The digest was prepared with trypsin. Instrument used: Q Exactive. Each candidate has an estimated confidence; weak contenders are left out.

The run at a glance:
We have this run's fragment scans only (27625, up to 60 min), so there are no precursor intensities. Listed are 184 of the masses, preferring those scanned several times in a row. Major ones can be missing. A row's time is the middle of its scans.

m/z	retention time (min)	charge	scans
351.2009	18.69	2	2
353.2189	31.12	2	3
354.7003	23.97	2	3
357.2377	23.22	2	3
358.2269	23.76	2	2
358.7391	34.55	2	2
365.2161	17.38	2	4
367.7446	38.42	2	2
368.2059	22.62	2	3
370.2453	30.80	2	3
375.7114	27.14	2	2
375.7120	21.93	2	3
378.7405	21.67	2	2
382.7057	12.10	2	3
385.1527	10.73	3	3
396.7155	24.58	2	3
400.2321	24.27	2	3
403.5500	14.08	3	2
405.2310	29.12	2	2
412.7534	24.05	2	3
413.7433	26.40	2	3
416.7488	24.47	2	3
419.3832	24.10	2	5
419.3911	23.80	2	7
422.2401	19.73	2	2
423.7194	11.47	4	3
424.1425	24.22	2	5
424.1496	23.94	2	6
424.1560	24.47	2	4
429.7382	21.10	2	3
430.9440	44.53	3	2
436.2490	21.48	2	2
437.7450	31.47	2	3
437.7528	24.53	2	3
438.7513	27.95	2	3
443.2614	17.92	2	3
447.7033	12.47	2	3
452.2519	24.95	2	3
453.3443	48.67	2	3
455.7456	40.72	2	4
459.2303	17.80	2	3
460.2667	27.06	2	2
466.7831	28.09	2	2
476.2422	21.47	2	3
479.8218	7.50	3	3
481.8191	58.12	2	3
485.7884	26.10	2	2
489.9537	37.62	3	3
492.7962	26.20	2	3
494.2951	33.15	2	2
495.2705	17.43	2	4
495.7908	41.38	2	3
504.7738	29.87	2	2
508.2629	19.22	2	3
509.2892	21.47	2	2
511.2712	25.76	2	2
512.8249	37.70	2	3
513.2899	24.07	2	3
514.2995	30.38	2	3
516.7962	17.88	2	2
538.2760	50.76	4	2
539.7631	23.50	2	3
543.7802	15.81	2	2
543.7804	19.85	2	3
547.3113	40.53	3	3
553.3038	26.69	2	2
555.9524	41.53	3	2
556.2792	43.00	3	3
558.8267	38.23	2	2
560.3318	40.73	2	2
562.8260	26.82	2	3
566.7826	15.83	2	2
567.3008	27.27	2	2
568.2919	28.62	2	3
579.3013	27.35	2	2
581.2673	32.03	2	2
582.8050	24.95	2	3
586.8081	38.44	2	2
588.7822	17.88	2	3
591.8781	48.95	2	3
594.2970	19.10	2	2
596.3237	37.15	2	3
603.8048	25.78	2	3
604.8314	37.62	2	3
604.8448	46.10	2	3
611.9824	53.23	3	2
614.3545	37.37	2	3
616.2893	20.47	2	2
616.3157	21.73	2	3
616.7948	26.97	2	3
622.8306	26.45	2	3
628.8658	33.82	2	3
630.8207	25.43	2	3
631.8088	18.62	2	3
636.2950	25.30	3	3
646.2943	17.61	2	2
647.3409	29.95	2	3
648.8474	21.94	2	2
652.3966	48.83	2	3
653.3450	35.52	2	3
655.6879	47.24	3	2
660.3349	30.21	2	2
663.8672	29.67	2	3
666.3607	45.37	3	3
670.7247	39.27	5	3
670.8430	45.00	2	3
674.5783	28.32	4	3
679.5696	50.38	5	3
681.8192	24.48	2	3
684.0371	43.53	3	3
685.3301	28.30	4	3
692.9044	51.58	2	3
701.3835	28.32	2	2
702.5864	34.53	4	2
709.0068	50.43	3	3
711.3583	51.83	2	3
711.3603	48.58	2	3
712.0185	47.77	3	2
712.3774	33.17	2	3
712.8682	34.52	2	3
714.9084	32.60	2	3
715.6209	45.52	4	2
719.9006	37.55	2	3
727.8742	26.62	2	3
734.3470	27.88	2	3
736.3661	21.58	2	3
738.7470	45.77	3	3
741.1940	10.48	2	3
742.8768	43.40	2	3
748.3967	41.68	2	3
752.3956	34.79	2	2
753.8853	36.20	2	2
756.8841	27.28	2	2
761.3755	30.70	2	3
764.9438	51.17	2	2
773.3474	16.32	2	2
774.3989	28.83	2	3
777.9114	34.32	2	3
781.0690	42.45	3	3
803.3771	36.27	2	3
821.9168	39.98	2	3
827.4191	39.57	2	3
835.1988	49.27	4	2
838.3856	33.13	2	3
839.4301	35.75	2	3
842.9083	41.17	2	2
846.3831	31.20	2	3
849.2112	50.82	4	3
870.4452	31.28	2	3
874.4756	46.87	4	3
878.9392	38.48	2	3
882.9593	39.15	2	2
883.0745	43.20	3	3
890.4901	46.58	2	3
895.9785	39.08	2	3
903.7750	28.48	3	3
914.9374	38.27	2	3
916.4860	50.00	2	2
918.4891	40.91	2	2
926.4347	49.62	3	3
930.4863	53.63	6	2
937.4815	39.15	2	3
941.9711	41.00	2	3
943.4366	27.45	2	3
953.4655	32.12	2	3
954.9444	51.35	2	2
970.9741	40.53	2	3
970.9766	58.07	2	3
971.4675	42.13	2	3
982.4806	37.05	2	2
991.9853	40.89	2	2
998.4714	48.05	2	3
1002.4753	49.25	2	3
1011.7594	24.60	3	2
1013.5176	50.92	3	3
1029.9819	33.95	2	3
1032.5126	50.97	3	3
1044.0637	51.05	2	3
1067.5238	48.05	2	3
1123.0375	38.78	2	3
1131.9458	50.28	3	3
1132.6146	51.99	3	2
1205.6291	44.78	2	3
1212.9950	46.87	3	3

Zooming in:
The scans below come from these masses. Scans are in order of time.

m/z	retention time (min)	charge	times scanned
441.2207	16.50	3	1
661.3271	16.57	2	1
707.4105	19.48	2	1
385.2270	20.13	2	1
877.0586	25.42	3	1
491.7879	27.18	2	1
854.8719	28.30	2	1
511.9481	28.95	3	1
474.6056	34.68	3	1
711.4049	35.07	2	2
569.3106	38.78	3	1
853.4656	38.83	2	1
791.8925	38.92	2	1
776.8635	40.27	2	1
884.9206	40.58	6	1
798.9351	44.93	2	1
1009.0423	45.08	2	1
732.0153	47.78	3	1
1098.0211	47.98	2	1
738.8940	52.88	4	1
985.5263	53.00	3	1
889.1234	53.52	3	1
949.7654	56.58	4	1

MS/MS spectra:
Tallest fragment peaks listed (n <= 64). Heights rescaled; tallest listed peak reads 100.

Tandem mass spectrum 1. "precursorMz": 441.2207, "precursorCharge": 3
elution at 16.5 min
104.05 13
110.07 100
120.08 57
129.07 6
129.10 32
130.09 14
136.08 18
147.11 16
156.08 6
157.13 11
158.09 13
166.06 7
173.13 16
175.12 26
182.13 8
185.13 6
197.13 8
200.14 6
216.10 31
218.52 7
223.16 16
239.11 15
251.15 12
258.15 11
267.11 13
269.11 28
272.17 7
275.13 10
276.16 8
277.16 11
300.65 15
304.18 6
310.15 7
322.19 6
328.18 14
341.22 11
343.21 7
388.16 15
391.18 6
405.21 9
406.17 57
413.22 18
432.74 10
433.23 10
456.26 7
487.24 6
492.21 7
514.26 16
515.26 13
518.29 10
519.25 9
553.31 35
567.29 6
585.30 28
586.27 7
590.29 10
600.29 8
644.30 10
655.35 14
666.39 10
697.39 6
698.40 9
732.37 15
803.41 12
Peak identities: y1 +K 147.11 | y2 +E 276.16 | y3 +H 413.22 | y4 +T 514.26 | y5 +A 585.30 | y6 +F 732.37 | y7 +A 803.41 | b2 +MH 269.11 | b3 +H 406.17 | b4 +I 519.25 | b5 +A 590.29 | y1-H2O 129.10 | y1-NH3 130.09 | y2-H2O 258.15 | y5-H2O 567.29 | b3-H2O 388.16 | int(IA-CO) 157.13 | int(IA) 185.13 | int(HI-CO) 223.16 | int(TH) 239.11 | int(HI) 251.15 | int(HE) 267.11 | int(HH) 275.13 | int(ATH) 310.15 | int(HIA) 322.19 | imm M 104.05 | imm H 110.07 | imm F 120.08
Best hit: MHHIAFATHEK, near certain

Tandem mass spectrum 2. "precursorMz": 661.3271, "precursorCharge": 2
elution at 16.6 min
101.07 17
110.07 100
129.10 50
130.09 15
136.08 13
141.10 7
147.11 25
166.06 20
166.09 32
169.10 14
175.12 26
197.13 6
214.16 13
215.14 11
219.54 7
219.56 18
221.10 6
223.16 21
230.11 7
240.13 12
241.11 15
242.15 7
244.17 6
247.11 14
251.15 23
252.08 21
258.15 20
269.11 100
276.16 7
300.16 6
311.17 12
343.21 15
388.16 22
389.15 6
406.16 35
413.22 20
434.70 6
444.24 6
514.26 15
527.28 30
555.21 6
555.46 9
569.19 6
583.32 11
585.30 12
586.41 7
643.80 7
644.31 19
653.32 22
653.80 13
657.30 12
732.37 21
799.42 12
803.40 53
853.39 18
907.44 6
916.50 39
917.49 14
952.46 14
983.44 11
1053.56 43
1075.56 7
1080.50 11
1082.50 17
Same neutral mass as scan 1, in a different charge state and at about the same time. The peaks in common include that scan's b3, y1, y2, y3, y4, y5, y6 and y7.
Peak identities: y1 +K 147.11 | y2 +E 276.16 | y3 +H 413.22 | y4 +T 514.26 | y5 +A 585.30 | y6 +F 732.37 | y7 +A 803.40 | y8 +I 916.50 | y9 +H 1053.56 | y9++ 527.28 | b2 +MH 269.11 | b3 +H 406.16 | y1-H2O 129.10 | y1-NH3 130.09 | y2-H2O 258.15 | b3-H2O 388.16 | a2 241.11 | int(HI-CO) 223.16 | int(HI) 251.15 | imm H 110.07
Best hit: MHHIAFATHEK, near certain

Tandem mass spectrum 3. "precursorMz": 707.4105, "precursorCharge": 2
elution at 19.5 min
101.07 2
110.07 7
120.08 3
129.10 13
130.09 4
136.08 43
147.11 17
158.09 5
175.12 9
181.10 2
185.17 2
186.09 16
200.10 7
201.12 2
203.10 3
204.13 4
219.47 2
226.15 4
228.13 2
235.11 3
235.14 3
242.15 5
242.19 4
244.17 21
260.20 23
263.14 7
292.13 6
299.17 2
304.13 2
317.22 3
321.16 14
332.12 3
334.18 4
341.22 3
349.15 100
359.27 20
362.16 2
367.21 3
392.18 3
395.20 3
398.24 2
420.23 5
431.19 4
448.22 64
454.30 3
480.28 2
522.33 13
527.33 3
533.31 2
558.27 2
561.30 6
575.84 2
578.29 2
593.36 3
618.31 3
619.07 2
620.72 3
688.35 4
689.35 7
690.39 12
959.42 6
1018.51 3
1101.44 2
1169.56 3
Peak identities: none made
Best hit: unidentified

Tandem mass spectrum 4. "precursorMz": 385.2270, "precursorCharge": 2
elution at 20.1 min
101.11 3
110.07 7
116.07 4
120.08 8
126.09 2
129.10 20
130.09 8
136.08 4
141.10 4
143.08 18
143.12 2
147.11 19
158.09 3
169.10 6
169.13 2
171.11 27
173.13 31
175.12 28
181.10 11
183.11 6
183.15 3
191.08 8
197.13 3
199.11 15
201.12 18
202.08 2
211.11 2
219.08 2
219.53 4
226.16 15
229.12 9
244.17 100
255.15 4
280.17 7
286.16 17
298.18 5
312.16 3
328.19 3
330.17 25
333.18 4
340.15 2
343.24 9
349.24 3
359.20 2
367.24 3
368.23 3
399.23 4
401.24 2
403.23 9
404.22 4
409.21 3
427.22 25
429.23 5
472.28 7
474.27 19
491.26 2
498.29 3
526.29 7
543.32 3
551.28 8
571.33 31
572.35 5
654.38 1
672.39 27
Peak identities: y1 +K 147.11 | y2 +P 244.17 | y3 +V 343.24 | y4 +E 472.28 | y6 +TV 672.39 | b2 +PT 199.11 | b3 +V 298.18 | b4 +E 427.22 | b5 +V 526.29 | y1-H2O 129.10 | y1-NH3 130.09 | y2-H2O 226.16 | y6-H2O 654.38 | y6-NH3++ 328.19 | b2-H2O 181.10 | b3-H2O 280.17 | b4-H2O 409.21 | a2 171.11 | a5 498.29 | int(VP-CO) 169.13 | int(TV-CO) 173.13 | int(TV-H2O) 183.11 | int(VP) 197.13 | int(TV) 201.12 | int(VE-H2O) 211.11 | int(VE) 229.12 | int(TVE-H2O) 312.16 | int(TVE) 330.17 | int(TVEV) 429.23 | imm K 101.11
Best hit: PTVEVPK, near certain

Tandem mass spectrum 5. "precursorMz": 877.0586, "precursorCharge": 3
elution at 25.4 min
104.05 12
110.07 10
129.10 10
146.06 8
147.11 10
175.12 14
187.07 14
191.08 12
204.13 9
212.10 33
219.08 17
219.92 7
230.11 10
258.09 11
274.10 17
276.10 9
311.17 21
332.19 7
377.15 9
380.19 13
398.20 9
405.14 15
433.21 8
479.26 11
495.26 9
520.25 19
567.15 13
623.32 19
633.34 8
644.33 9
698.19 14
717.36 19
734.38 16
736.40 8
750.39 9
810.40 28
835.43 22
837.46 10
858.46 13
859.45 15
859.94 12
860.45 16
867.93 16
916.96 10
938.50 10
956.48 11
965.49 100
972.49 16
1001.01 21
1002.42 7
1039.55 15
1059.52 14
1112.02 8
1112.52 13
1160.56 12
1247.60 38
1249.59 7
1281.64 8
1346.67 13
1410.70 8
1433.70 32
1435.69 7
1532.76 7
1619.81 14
Peak identities: none made
Best hit: not identified

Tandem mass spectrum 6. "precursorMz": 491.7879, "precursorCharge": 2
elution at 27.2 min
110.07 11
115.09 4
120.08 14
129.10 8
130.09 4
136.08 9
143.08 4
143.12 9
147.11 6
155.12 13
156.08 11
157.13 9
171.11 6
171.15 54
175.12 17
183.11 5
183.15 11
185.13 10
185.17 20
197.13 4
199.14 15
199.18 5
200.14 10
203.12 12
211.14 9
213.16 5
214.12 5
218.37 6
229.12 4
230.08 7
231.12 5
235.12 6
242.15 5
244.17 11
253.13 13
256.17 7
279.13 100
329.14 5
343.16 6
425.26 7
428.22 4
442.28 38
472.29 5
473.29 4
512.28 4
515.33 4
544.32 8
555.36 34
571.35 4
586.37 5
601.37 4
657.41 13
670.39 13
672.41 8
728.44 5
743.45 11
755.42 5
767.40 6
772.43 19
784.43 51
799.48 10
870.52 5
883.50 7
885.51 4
Peak identities: y1 +R 175.12 | y4 +PIG 442.28 | y5 +L 555.36 | y6 +D 670.39 | y7 +N 784.43 | y8 +V 883.50 | b2 +VV 199.14 | b4 +ND 428.22 | y4-NH3 425.26 | y7-NH3 767.40 | a2 171.15 | int(VND) 329.14 | int(NDL) 343.16
Best hit: VVNDLPIGR, very likely; else VVNDLPLGR, long shot
Leucine and isoleucine cannot be told apart here.

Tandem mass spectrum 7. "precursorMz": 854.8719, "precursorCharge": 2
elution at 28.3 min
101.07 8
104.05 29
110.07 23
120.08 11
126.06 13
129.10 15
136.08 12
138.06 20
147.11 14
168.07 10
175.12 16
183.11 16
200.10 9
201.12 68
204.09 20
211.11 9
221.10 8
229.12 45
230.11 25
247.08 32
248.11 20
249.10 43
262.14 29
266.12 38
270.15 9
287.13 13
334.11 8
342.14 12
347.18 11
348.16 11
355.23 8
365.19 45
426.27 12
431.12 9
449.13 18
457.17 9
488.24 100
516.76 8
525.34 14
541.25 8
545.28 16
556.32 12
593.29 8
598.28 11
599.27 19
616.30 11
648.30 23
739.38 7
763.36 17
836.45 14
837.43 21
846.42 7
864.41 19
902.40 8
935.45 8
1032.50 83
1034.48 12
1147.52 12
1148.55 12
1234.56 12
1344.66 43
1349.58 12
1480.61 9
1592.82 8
Peak identities: y1 +K 147.11 | y2 +D 262.14 | y4 +PE 488.24 | y5 +Q 616.30 | y6 +F 763.36 | y7 +T 864.41 | y8 +A 935.45 | y9 +P 1032.50 | y9++ 516.76 | y10 +D 1147.52 | y11 +S 1234.56 | y12 +D 1349.58 | y13 +M 1480.61 | b2 +EV 229.12 | y1-H2O 129.10 | y5-H2O 598.28 | y5-NH3 599.27 | b2-H2O 211.11 | b3-H2O 342.14 | b4-H2O 457.17 | a2 201.12 | int(MD) 247.08 | int(PAT) 270.15 | int(MDS) 334.11 | int(MDSD) 449.13 | int(PATFQ) 545.28 | imm Q 101.07 | imm M 104.05 | imm F 120.08
Best hit: EVMDSDPATFQPEDK, near certain
Likely interfering peptide: QHVPVFVSDEMVGHK, charge 2, m/z 854.93; its peaks: b2 266.12 | b3 365.19 | y8 902.40 | y10 1148.55 | y12 1344.66

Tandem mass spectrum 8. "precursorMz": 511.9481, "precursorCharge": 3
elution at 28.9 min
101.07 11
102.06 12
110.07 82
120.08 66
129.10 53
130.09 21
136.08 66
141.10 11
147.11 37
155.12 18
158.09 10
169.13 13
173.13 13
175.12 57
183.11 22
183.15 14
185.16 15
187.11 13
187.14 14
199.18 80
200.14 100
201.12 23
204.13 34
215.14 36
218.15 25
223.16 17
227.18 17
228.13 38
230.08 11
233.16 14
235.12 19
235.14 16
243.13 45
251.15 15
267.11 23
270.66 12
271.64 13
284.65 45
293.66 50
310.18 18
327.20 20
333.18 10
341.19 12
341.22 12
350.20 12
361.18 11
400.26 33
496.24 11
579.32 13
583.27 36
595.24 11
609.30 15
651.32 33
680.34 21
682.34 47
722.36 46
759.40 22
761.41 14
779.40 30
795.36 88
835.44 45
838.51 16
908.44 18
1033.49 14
Peak identities: y1 +R 175.12 | y6 651.32 | y7 +A 722.36 | y8 +L 835.44 | b2 +HL 251.15 | b4++ +PH 243.13 | b5++ +T 293.66 | b6++ +L 350.20 | y1-NH3 158.09 | b5-H2O++ 284.65 | a2 223.16 | imm H 110.07 | imm F 120.08
Best hit: HLPHTLLAGNAFSR, near certain

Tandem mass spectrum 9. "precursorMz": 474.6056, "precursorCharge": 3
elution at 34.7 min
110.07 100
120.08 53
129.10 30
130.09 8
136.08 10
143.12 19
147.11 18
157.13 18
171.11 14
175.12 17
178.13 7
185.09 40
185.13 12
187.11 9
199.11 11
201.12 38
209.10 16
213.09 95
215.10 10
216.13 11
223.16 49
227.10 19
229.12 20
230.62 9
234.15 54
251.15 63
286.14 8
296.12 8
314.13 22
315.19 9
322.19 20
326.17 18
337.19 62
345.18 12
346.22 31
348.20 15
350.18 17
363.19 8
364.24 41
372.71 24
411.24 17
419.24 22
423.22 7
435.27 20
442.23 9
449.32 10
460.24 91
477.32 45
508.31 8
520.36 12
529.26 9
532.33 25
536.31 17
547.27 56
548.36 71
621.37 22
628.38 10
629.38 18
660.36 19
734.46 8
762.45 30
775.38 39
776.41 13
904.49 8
Peak identities: y1 +K 147.11 | y2 +S 234.15 | y3 +E 363.19 | y4 +P 460.24 | y4++ 230.62 | y5 +S 547.27 | y6 +L 660.36 | y7 +D 775.38 | b2 +HI 251.15 | b3 +L 364.24 | b4 +I 477.32 | b5 +A 548.36 | b7 +VD 762.45 | y1-H2O 129.10 | y1-NH3 130.09 | y2-H2O 216.13 | y3-H2O 345.18 | y4-H2O 442.23 | y5-H2O 529.26 | b3-H2O 346.22 | a2 223.16 | a4 449.32 | a5 520.36 | a7 734.46 | int(AV-CO) 143.12 | int(IA-CO) 157.13 | int(AV) 171.11 | int(SP) 185.09 | int(IA) 185.13 | int(VD-CO) 187.11 | int(PE-CO) 199.11 | int(LS) 201.12 | int(VD) 215.10 | int(PE) 227.10 | int(DL) 229.12 | int(AVD) 286.14 | int(SPE-H2O) 296.12 | int(SPE) 314.13 | imm H 110.07
Best hit: HILIAVDLSPESK, near certain

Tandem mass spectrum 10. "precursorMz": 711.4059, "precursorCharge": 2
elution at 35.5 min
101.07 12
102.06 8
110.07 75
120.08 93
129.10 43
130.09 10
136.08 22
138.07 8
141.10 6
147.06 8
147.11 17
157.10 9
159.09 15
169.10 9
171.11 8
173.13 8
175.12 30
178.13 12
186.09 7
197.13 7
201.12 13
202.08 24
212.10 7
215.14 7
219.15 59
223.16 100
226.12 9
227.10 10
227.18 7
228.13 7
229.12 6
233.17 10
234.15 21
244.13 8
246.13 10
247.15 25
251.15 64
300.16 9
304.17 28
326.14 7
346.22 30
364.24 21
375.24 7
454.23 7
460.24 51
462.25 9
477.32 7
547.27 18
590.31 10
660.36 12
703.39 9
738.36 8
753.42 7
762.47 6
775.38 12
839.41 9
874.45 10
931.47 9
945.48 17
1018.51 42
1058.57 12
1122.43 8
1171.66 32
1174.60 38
Same neutral mass as scan 9, at another charge. Shared peaks include that scan's b3, b4, y1, y2, y4, y5, y6 and y7.
Peak identities: y1 +K 147.11 | y2 +S 234.15 | y4 +PE 460.24 | y5 +S 547.27 | y6 +L 660.36 | y7 +D 775.38 | y8 +V 874.45 | y9 +A 945.48 | y10 +I 1058.57 | y11 +L 1171.66 | b2 +HI 251.15 | b3 +L 364.24 | b4 +I 477.32 | y1-H2O 129.10 | y1-NH3 130.09 | b3-H2O 346.22 | a2 223.16 | int(AV) 171.11 | int(LS-CO) 173.13 | int(LS) 201.12 | int(PE) 227.10 | int(IL) 227.18 | int(DL) 229.12 | imm E 102.06 | imm H 110.07
Best hit: HILIAVDLSPESK, near certain
Likely interfering peptide: FVGVSNNLQTWR, charge 2, m/z 710.87; its peaks: y1 175.12 | b2 247.15 | b3 304.17 | y3 462.25 | y4 590.31 | y5 703.39 | y7 931.47 | y8 1018.51 | y10 1174.60

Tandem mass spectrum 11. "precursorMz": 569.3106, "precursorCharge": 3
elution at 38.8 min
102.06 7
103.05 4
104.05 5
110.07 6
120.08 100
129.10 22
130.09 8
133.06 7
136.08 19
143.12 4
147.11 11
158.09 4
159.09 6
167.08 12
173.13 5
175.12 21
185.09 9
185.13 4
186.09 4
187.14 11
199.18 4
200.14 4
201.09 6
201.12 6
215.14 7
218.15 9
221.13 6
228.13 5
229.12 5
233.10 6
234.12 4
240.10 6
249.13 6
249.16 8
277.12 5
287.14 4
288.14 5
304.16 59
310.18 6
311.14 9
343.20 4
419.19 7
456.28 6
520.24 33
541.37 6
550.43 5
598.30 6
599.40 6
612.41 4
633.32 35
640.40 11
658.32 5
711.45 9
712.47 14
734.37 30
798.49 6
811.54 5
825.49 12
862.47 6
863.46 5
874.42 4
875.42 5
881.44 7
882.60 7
Peak identities: y1 +R 175.12 | y2 +E 304.16 | y3 +D 419.19 | y4 +T 520.24 | y5 +I 633.32 | y6 +T 734.37 | y7 +F 881.44 | b3 +KVD 343.20 | b4 +L 456.28 | b6 +IA 640.40 | b7 +A 711.45 | b8 +N 825.49 | y1-NH3 158.09 | y2-NH3 287.14 | a6 612.41 | int(IA) 185.13 | int(AN) 186.09 | int(TI-CO) 187.14 | int(DL-CO) 201.12 | int(TI) 215.14 | int(DL) 229.12 | imm E 102.06 | imm F 120.08
Best hit: KVDLIAANFTITDER, near certain

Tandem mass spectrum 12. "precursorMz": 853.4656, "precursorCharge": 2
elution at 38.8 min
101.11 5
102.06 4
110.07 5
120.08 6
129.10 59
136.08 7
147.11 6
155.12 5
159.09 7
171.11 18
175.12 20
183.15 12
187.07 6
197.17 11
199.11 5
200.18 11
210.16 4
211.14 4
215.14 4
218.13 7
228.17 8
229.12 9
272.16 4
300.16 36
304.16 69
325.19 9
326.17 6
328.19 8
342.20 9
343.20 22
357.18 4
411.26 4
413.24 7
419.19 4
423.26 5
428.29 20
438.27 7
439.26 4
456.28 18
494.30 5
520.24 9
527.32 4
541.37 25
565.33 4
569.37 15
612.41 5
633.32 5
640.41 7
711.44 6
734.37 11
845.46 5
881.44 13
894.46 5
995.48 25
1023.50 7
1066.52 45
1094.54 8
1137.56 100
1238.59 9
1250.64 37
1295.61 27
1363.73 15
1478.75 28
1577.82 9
The same neutral mass as scan 11, in a different charge state and at about the same time. Recurring here: that scan's b7, y1, y2, y3, y4, y5, y6 and y7.
Peak identities: y1 +R 175.12 | y2 +E 304.16 | y3 +D 419.19 | y4 +T 520.24 | y5 +I 633.32 | y6 +T 734.37 | y7 +F 881.44 | y8 +N 995.48 | y9 +A 1066.52 | y10 +A 1137.56 | y11 +I 1250.64 | y12 +L 1363.73 | y13 +D 1478.75 | y14 +V 1577.82 | b2 +KV 228.17 | b3 +D 343.20 | b4 +L 456.28 | b5 +I 569.37 | b6 +A 640.41 | b7 +A 711.44 | b2-H2O 210.16 | b2-NH3 211.14 | b3-H2O 325.19 | b3-NH3 326.17 | b4-H2O 438.27 | b4-NH3 439.26 | a1 101.11 | a2 200.18 | a4 428.29 | a5 541.37 | a6 612.41 | int(TI) 215.14 | int(DL) 229.12 | int(VDL) 328.19 | int(DLI) 342.20 | int(DLIA) 413.24 | imm E 102.06 | imm F 120.08
Best hit: KVDLIAANFTITDER, near certain

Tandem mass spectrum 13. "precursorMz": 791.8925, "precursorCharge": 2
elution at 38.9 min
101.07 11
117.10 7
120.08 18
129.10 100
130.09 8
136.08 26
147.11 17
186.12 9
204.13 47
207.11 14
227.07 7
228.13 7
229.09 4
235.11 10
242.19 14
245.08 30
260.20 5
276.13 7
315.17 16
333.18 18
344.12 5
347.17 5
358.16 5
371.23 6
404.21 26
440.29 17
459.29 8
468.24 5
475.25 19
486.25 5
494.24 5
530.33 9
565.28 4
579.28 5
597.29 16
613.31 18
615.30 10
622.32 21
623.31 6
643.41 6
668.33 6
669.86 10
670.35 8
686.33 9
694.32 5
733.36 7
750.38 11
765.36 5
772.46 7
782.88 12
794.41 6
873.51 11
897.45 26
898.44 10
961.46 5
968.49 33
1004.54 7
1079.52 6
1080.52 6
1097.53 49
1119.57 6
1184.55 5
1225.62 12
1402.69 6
Peak identities: y1 +K 147.11 | y2 +G 204.13 | y3 +E 333.18 | y4 +A 404.21 | y5 +A 475.25 | y6 +F 622.32 | y7 +Q 750.38 | y8 +F 897.45 | y9 +A 968.49 | y10 +E 1097.53 | y11 +K 1225.62 | y11++ 613.31 | y12++ +L 669.86 | b2 +ED 245.08 | b3 +L 358.16 | b4 +K 486.25 | b5 +E 615.30 | b6 +A 686.33 | b8 +FQ 961.46 | y1-H2O 129.10 | y1-NH3 130.09 | y2-H2O 186.12 | y3-H2O 315.17 | y7-NH3 733.36 | y10-H2O 1079.52 | b2-H2O 227.07 | b4-H2O 468.24 | b5-H2O 597.29 | b6-H2O 668.33 | precursor-H2O++ 782.88 | int(LK) 242.19 | int(FQ) 276.13 | int(AFQ) 347.17 | int(LKE) 371.23 | int(AFQF) 494.24 | imm Q 101.07 | imm F 120.08 | y10-H2O M+1 1080.52
Best hit: EDLKEAFQFAAEGK, near certain

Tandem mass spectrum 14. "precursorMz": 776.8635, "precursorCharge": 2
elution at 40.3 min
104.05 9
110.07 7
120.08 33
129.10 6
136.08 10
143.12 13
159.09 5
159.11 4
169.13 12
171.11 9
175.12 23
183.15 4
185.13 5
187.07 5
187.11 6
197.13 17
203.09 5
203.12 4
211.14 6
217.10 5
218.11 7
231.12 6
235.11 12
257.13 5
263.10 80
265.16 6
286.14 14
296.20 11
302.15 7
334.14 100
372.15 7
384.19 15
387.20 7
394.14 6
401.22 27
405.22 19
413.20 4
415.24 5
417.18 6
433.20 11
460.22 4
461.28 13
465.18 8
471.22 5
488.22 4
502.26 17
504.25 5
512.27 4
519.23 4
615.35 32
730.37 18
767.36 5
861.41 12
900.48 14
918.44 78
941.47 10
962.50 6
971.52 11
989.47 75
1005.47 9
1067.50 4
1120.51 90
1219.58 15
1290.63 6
Peak identities: y1 +R 175.12 | y3 +PE 401.22 | y4 +T 502.26 | y5 +I 615.35 | y6 +D 730.37 | y7 +M 861.41 | y8 +G 918.44 | y9 +A 989.47 | y10 +M 1120.51 | y11 +V 1219.58 | y12 +A 1290.63 | b2 +FD 263.10 | b3 +A 334.14 | b4 +V 433.20 | y3-NH3 384.19 | a2 235.11 | a4 405.22 | int(AV-CO) 143.12 | int(AV) 171.11 | int(DA) 187.07 | int(MA) 203.09 | int(VM-CO) 203.12 | int(VM) 231.12 | int(DAV) 286.14 | int(AVM) 302.15 | imm M 104.05 | imm F 120.08
Best hit: FDAVMAGMDITPER, near certain

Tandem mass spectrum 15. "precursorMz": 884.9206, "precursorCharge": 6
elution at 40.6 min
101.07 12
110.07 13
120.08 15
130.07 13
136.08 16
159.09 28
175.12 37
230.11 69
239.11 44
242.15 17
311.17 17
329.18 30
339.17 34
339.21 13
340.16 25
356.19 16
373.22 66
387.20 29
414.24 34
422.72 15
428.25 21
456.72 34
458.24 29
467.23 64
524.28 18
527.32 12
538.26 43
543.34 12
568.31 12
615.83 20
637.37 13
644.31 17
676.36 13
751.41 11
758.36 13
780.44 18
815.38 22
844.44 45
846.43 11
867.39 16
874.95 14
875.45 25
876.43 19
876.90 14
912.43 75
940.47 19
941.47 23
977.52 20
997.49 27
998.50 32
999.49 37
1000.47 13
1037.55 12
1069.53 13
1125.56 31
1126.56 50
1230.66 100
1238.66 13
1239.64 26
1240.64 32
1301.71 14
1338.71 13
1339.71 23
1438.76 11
Peak identities: none made
Best hit: unknown

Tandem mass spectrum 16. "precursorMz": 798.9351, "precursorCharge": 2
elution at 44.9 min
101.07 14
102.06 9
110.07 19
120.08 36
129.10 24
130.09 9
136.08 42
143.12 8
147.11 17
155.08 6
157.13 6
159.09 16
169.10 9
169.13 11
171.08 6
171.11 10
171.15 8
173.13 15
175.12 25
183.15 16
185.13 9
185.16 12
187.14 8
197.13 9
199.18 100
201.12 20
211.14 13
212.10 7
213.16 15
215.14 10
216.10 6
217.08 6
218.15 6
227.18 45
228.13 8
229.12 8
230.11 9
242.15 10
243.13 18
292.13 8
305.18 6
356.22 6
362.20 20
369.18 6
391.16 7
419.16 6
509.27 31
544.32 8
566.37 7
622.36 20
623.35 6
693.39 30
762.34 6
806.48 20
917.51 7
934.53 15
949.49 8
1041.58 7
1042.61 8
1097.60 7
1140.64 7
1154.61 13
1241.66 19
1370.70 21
Peak identities: y1 +K 147.11 | y2 +A 218.15 | y3 +S 305.18 | y4 +G 362.20 | y5 +F 509.27 | y6 +L 622.36 | y7 +A 693.39 | y8 +I 806.48 | y9 +Q 934.53 | y10 +Y 1097.60 | y11 +G 1154.61 | y12 +S 1241.66 | y13 +E 1370.70 | b2 +LI 227.18 | b3 +E 356.22 | y1-H2O 129.10 | y1-NH3 130.09 | y2-NH3 201.12 | y9-NH3 917.51 | a2 199.18 | int(IA-CO) 157.13 | int(IA) 185.13 | int(IE-CO) 215.14 | int(GSA) 216.10 | int(ES) 217.08 | int(QI) 242.15 | int(IE) 243.13 | int(YQ) 292.13 | imm Q 101.07 | imm E 102.06 | imm F 120.08 | imm Y 136.08
Best hit: LIESGYQIALFGSAK, near certain

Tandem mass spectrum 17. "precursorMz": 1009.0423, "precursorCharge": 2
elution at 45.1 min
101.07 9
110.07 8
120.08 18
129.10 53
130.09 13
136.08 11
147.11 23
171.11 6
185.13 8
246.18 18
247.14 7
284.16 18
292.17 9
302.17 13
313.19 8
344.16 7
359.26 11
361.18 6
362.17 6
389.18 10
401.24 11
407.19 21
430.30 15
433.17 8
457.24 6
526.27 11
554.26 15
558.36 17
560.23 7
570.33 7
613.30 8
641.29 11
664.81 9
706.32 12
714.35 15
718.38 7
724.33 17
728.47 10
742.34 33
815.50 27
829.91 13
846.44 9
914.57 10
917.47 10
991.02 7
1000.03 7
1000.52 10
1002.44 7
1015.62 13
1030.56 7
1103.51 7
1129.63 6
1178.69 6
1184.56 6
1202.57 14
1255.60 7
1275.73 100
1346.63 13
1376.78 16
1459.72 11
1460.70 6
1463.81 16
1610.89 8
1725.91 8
Peak identities: y1 +K 147.11 | y2 +V 246.18 | y3 +L 359.26 | y4 +A 430.30 | y5 +Q 558.36 | y7 +GI 728.47 | y8 +S 815.50 | y9 +V 914.57 | y10 +T 1015.62 | y11 +Y 1178.69 | y12 +P 1275.73 | y13 +T 1376.78 | y14 +S 1463.81 | y15 +F 1610.89 | y16 +D 1725.91 | b2 +KY 292.17 | b3 +D 407.19 | b4 +F 554.26 | b5 +S 641.29 | b6 +T 742.34 | b9 +PYT 1103.51 | b10 +V 1202.57 | b12 +SG 1346.63 | b13 +I 1459.72 | b15++ +QA 829.91 | y1-H2O 129.10 | y1-NH3 130.09 | b3-H2O 389.18 | b6-H2O 724.33 | b10-H2O 1184.56 | b12-H2O++ 664.81 | a4 526.27 | a5 613.30 | a6 714.35 | precursor-H2O++ 1000.03 | precursor-NH3++ 1000.52 | int(GI) 171.11 | int(AL) 185.13 | int(IQA) 313.19 | int(TPY-H2O) 344.16 | int(TPY) 362.17 | imm Q 101.07 | imm F 120.08 | imm Y 136.08
Best hit: KYDFSTPYTVSGIQALVK, near certain

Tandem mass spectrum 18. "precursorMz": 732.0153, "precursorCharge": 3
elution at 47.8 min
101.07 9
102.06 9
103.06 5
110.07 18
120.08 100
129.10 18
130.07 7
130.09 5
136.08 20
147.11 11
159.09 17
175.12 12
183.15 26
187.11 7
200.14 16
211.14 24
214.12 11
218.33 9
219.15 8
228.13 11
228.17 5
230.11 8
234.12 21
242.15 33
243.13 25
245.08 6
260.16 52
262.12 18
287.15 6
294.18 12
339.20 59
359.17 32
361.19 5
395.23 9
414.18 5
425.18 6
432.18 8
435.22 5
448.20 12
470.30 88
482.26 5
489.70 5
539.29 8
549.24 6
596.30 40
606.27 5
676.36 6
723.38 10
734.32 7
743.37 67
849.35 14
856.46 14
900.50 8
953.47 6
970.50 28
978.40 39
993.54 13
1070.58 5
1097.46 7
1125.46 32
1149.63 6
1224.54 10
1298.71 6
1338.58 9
Peak identities: y1 +K 147.11 | y2 +F 294.18 | y3 +T 395.23 | y4 +S 482.26 | y5 +G 539.29 | y6 +G 596.30 | y7 +F 743.37 | y8 +I 856.46 | y9 +N 970.50 | b3 +YFH 448.20 | b5 +GT 606.27 | b6 +Q 734.32 | b7 +D 849.35 | b7++ 425.18 | b8 +E 978.40 | b8++ 489.70 | b9 +F 1125.46 | b10 +V 1224.54 | b11 +N 1338.58 | y1-H2O 129.10 | y1-NH3 130.09 | y9-NH3 953.47 | int(NI-CO) 200.14 | int(VN) 214.12 | int(NI) 228.13 | int(TQ) 230.11 | int(DE) 245.08 | int(FGG) 262.12 | int(FVN) 361.19 | imm Q 101.07 | imm E 102.06 | imm H 110.07 | imm F 120.08 | imm Y 136.08
Best hit: YFHGTQDEFVNIFGGSTFK, near certain

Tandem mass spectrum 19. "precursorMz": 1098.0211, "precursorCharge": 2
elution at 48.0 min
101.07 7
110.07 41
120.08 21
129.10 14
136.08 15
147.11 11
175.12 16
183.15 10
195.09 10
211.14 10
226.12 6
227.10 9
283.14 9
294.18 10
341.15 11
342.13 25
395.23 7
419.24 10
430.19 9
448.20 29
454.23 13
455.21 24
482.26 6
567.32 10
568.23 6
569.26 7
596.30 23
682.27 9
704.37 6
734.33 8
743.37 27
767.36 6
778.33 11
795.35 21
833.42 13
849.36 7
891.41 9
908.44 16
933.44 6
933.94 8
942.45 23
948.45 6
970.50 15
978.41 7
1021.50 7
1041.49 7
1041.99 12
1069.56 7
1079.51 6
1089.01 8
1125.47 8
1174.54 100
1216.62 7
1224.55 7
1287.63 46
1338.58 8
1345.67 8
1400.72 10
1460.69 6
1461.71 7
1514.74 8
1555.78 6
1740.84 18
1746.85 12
Peak identities: y1 +K 147.11 | y2 +F 294.18 | y3 +T 395.23 | y4 +S 482.26 | y6 +GG 596.30 | y7 +F 743.37 | y9 +NI 970.50 | y10 +V 1069.56 | y11 +F 1216.62 | y12 +E 1345.67 | y13 +D 1460.69 | y16 +GTQ 1746.85 | y17++ +H 942.45 | b3 +YFH 448.20 | b6 +GTQ 734.33 | b7 +D 849.36 | b8 +E 978.41 | b9 +F 1125.47 | b10 +V 1224.55 | b11 +N 1338.58 | y1-H2O 129.10 | y17-H2O++ 933.44 | y17-NH3++ 933.94 | b3-H2O 430.19 | b16-H2O++ 891.41 | a2 283.14 | precursor-NH3++ 1089.01 | int(HG) 195.09 | imm Q 101.07 | imm H 110.07 | imm F 120.08 | imm Y 136.08
Best hit: YFHGTQDEFVNIFGGSTFK isolated at M+1, near certain

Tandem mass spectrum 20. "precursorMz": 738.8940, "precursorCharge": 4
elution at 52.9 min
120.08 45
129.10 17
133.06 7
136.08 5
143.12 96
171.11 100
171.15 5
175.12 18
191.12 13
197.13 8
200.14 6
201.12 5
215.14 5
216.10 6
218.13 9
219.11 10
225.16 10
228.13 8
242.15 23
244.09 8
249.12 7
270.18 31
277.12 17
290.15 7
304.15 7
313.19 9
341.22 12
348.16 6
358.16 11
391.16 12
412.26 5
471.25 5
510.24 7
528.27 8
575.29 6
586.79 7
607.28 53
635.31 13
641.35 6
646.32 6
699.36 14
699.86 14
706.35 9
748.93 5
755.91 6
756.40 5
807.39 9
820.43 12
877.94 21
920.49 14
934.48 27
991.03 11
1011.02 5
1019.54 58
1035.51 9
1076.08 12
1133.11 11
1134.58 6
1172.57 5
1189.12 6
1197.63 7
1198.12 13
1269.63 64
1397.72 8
Peak identities: y1 +R 175.12 | y5 607.28 | y5++ 304.15 | y6 +V 706.35 | y7 +T 807.39 | y8 +L 920.49 | y9 +D 1035.51 | y10 +H 1172.57 | y10++ 586.79 | y11 +P 1269.63 | y11++ 635.31 | y12 +K 1397.72 | y12++ 699.36 | y13++ +I 755.91 | y14++ +E 820.43 | y15++ +D 877.94 | y16++ +L 934.48 | y17++ +L 991.03 | y18++ +G 1019.54 | y19++ +L 1076.08 | y20++ +N 1133.11 | y21++ +E 1197.63 | b2 +AV 171.11 | b3 +V 270.18 | b4 +A 341.22 | b5 +A 412.26 | y18-NH3++ 1011.02 | a2 143.12 | int(AF-CO) 191.12 | int(VP) 197.13 | int(NL-CO) 200.14 | int(TV) 201.12 | int(LT) 215.14 | int(EN-CO) 216.10 | int(AF) 219.11 | int(NL) 228.13 | int(VAA) 242.15 | int(EN) 244.09 | int(FE-CO) 249.12 | int(FE) 277.12 | int(AAF) 290.15 | int(AFE) 348.16 | int(LDE) 358.16 | int(FEN) 391.16 | int(LLDE) 471.25 | imm F 120.08 | imm Y 136.08 | y12++ M+1 699.86 | y21++ M+1 1198.12
Best hit: AVVAAFENLGLLDEIKPHDLTVPYGDR, very likely; else AVVAAFDQLGLLDEIKPHDLTVPYGDR, long shot
More than one peptide fits the precursor and some of the fragments.

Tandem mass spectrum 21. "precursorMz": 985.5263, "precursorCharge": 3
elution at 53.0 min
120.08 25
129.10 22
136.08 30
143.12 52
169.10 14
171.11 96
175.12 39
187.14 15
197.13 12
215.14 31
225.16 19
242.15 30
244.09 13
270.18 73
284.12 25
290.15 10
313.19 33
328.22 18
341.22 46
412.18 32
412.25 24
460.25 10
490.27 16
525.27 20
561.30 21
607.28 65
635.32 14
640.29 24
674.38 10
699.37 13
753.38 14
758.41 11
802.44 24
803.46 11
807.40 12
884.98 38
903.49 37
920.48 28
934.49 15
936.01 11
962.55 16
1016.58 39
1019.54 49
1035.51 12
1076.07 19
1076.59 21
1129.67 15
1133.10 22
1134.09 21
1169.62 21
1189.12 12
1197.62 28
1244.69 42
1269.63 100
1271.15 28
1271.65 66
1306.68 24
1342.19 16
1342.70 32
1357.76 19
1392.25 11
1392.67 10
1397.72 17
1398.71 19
Peak identities: y1 +R 175.12 | y2 +D 290.15 | y5 +PYG 607.28 | y7 +TV 807.40 | y8 +L 920.48 | y9 +D 1035.51 | y11 +PH 1269.63 | y11++ 635.32 | y12 +K 1397.72 | y12++ 699.37 | y16++ 934.49 | y18++ +GL 1019.54 | y19++ +L 1076.07 | y20++ +N 1133.10 | y21++ +E 1197.62 | y22++ +F 1271.15 | y23++ +A 1306.68 | y24++ +A 1342.19 | b2 +AV 171.11 | b3 +V 270.18 | b4 +A 341.22 | b5 +A 412.25 | y21-NH3++ 1189.12 | a2 143.12 | int(LT-CO) 187.14 | int(VP) 197.13 | int(LT) 215.14 | int(VAA) 242.15 | int(EN) 244.09 | imm F 120.08 | imm Y 136.08 | y22++ M+1 1271.65 | y24++ M+1 1342.70
Best hit: AVVAAFENLGLLDEIKPHDLTVPYGDR isolated at M+2, near certain

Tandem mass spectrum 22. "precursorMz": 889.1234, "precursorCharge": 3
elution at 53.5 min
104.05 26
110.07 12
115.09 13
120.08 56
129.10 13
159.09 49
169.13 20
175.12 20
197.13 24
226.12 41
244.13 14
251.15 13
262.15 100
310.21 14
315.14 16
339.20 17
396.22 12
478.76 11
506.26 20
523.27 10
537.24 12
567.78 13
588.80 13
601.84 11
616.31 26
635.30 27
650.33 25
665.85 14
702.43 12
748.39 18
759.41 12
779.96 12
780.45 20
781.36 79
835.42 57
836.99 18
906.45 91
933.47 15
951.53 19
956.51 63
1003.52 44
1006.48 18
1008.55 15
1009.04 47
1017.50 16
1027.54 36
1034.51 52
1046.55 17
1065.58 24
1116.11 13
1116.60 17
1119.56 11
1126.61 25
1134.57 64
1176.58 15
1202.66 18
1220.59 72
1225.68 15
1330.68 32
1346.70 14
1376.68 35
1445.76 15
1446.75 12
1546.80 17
Peak identities: y1 +R 175.12 | y4 +ETT 506.26 | y5 +E 635.30 | y6 +I 748.39 | y7 +S 835.42 | y8 +A 906.45 | y9 +Q 1034.51 | y10 +W 1220.59 | y12 +GV 1376.68 | y14 +GL 1546.80 | b2 +LH 251.15 | b5 +DGN 537.24 | b6 +L 650.33 | b7 +M 781.36 | b9 +PQ 1006.48 | b10 +L 1119.56 | b11 +G 1176.58 | b11++ 588.80 | b13 +LG 1346.70 | b14 +V 1445.76 | y9-NH3 1017.50 | int(PQ) 226.12 | int(WQ) 315.14 | int(PQL) 339.20 | int(PQLG) 396.22 | imm M 104.05 | imm H 110.07 | imm W 159.09
Best hit: LHDGNLMPQLGLGVWQASIEETTR, near certain

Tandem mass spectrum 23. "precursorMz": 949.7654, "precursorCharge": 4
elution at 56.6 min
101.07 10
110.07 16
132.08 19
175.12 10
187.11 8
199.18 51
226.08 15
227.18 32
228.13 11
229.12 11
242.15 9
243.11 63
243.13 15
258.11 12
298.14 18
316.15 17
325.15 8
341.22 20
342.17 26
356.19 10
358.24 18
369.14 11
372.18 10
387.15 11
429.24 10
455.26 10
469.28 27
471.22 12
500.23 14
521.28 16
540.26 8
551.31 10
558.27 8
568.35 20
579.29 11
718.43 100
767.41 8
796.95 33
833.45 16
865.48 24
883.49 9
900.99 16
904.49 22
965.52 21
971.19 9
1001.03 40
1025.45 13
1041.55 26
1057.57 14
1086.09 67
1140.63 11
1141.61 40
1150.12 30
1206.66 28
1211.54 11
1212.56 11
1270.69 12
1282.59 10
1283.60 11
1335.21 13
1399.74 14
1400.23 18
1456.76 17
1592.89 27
Peak identities: y1 +R 175.12 | y6 718.43 | y7 +D 833.45 | y8 +A 904.49 | y9 +H 1041.55 | y9++ 521.28 | y10 +V 1140.63 | y14 1592.89 | y14++ 796.95 | y15++ +H 865.48 | y16++ +A 900.99 | y17++ +E 965.52 | y18++ +A 1001.03 | y19++ +L 1057.57 | y20++ +G 1086.09 | y22++ +LQ 1206.66 | y23++ +Q 1270.69 | y24++ +E 1335.21 | y26+++ +LE 971.19 | b2 +LI 227.18 | b3 +N 341.22 | b4 +Q 469.28 | b5 +V 568.35 | b8 +ESV 883.49 | y21-NH3++ 1141.61 | b5-NH3 551.31 | a2 199.18 | int(SV) 187.11 | int(IN) 228.13 | int(VE) 229.12 | int(QL) 242.15 | int(NQ) 243.11 | int(LE) 243.13 | int(EQ) 258.11 | int(VES-H2O) 298.14 | int(VES) 316.15 | int(INQ) 356.19 | int(EEQ-H2O) 369.14 | int(LEE) 372.18 | int(EEQ) 387.15 | int(ESVL) 429.24 | int(INQV) 455.26 | int(NQVE) 471.22 | int(LEEQ) 500.23 | imm Q 101.07 | imm H 110.07
Best hit: LINQVESVLEEQLQGLAEAHPELLVHADPVFVTR isolated at M+2, near certain

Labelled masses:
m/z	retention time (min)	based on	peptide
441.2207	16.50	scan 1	MHHIAFATHEK
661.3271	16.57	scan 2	MHHIAFATHEK
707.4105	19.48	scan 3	unknown
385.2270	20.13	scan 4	PTVEVPK
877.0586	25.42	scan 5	unknown
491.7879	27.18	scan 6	VVNDLPIGR
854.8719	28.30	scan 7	EVMDSDPATFQPEDK
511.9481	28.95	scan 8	HLPHTLLAGNAFSR
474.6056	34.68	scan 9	HILIAVDLSPESK
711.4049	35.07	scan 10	HILIAVDLSPESK
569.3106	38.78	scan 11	KVDLIAANFTITDER
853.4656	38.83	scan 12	KVDLIAANFTITDER
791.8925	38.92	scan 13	EDLKEAFQFAAEGK
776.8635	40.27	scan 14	FDAVMAGMDITPER
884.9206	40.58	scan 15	unknown
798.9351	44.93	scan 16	LIESGYQIALFGSAK
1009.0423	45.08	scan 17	KYDFSTPYTVSGIQALVK
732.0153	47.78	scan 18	YFHGTQDEFVNIFGGSTFK
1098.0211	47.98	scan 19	YFHGTQDEFVNIFGGSTFK isolated at M+1
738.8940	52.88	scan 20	AVVAAFENLGLLDEIKPHDLTVPYGDR
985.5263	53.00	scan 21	AVVAAFENLGLLDEIKPHDLTVPYGDR isolated at M+2
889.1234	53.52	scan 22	LHDGNLMPQLGLGVWQASIEETTR
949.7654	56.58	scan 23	LINQVESVLEEQLQGLAEAHPELLVHADPVFVTR isolated at M+2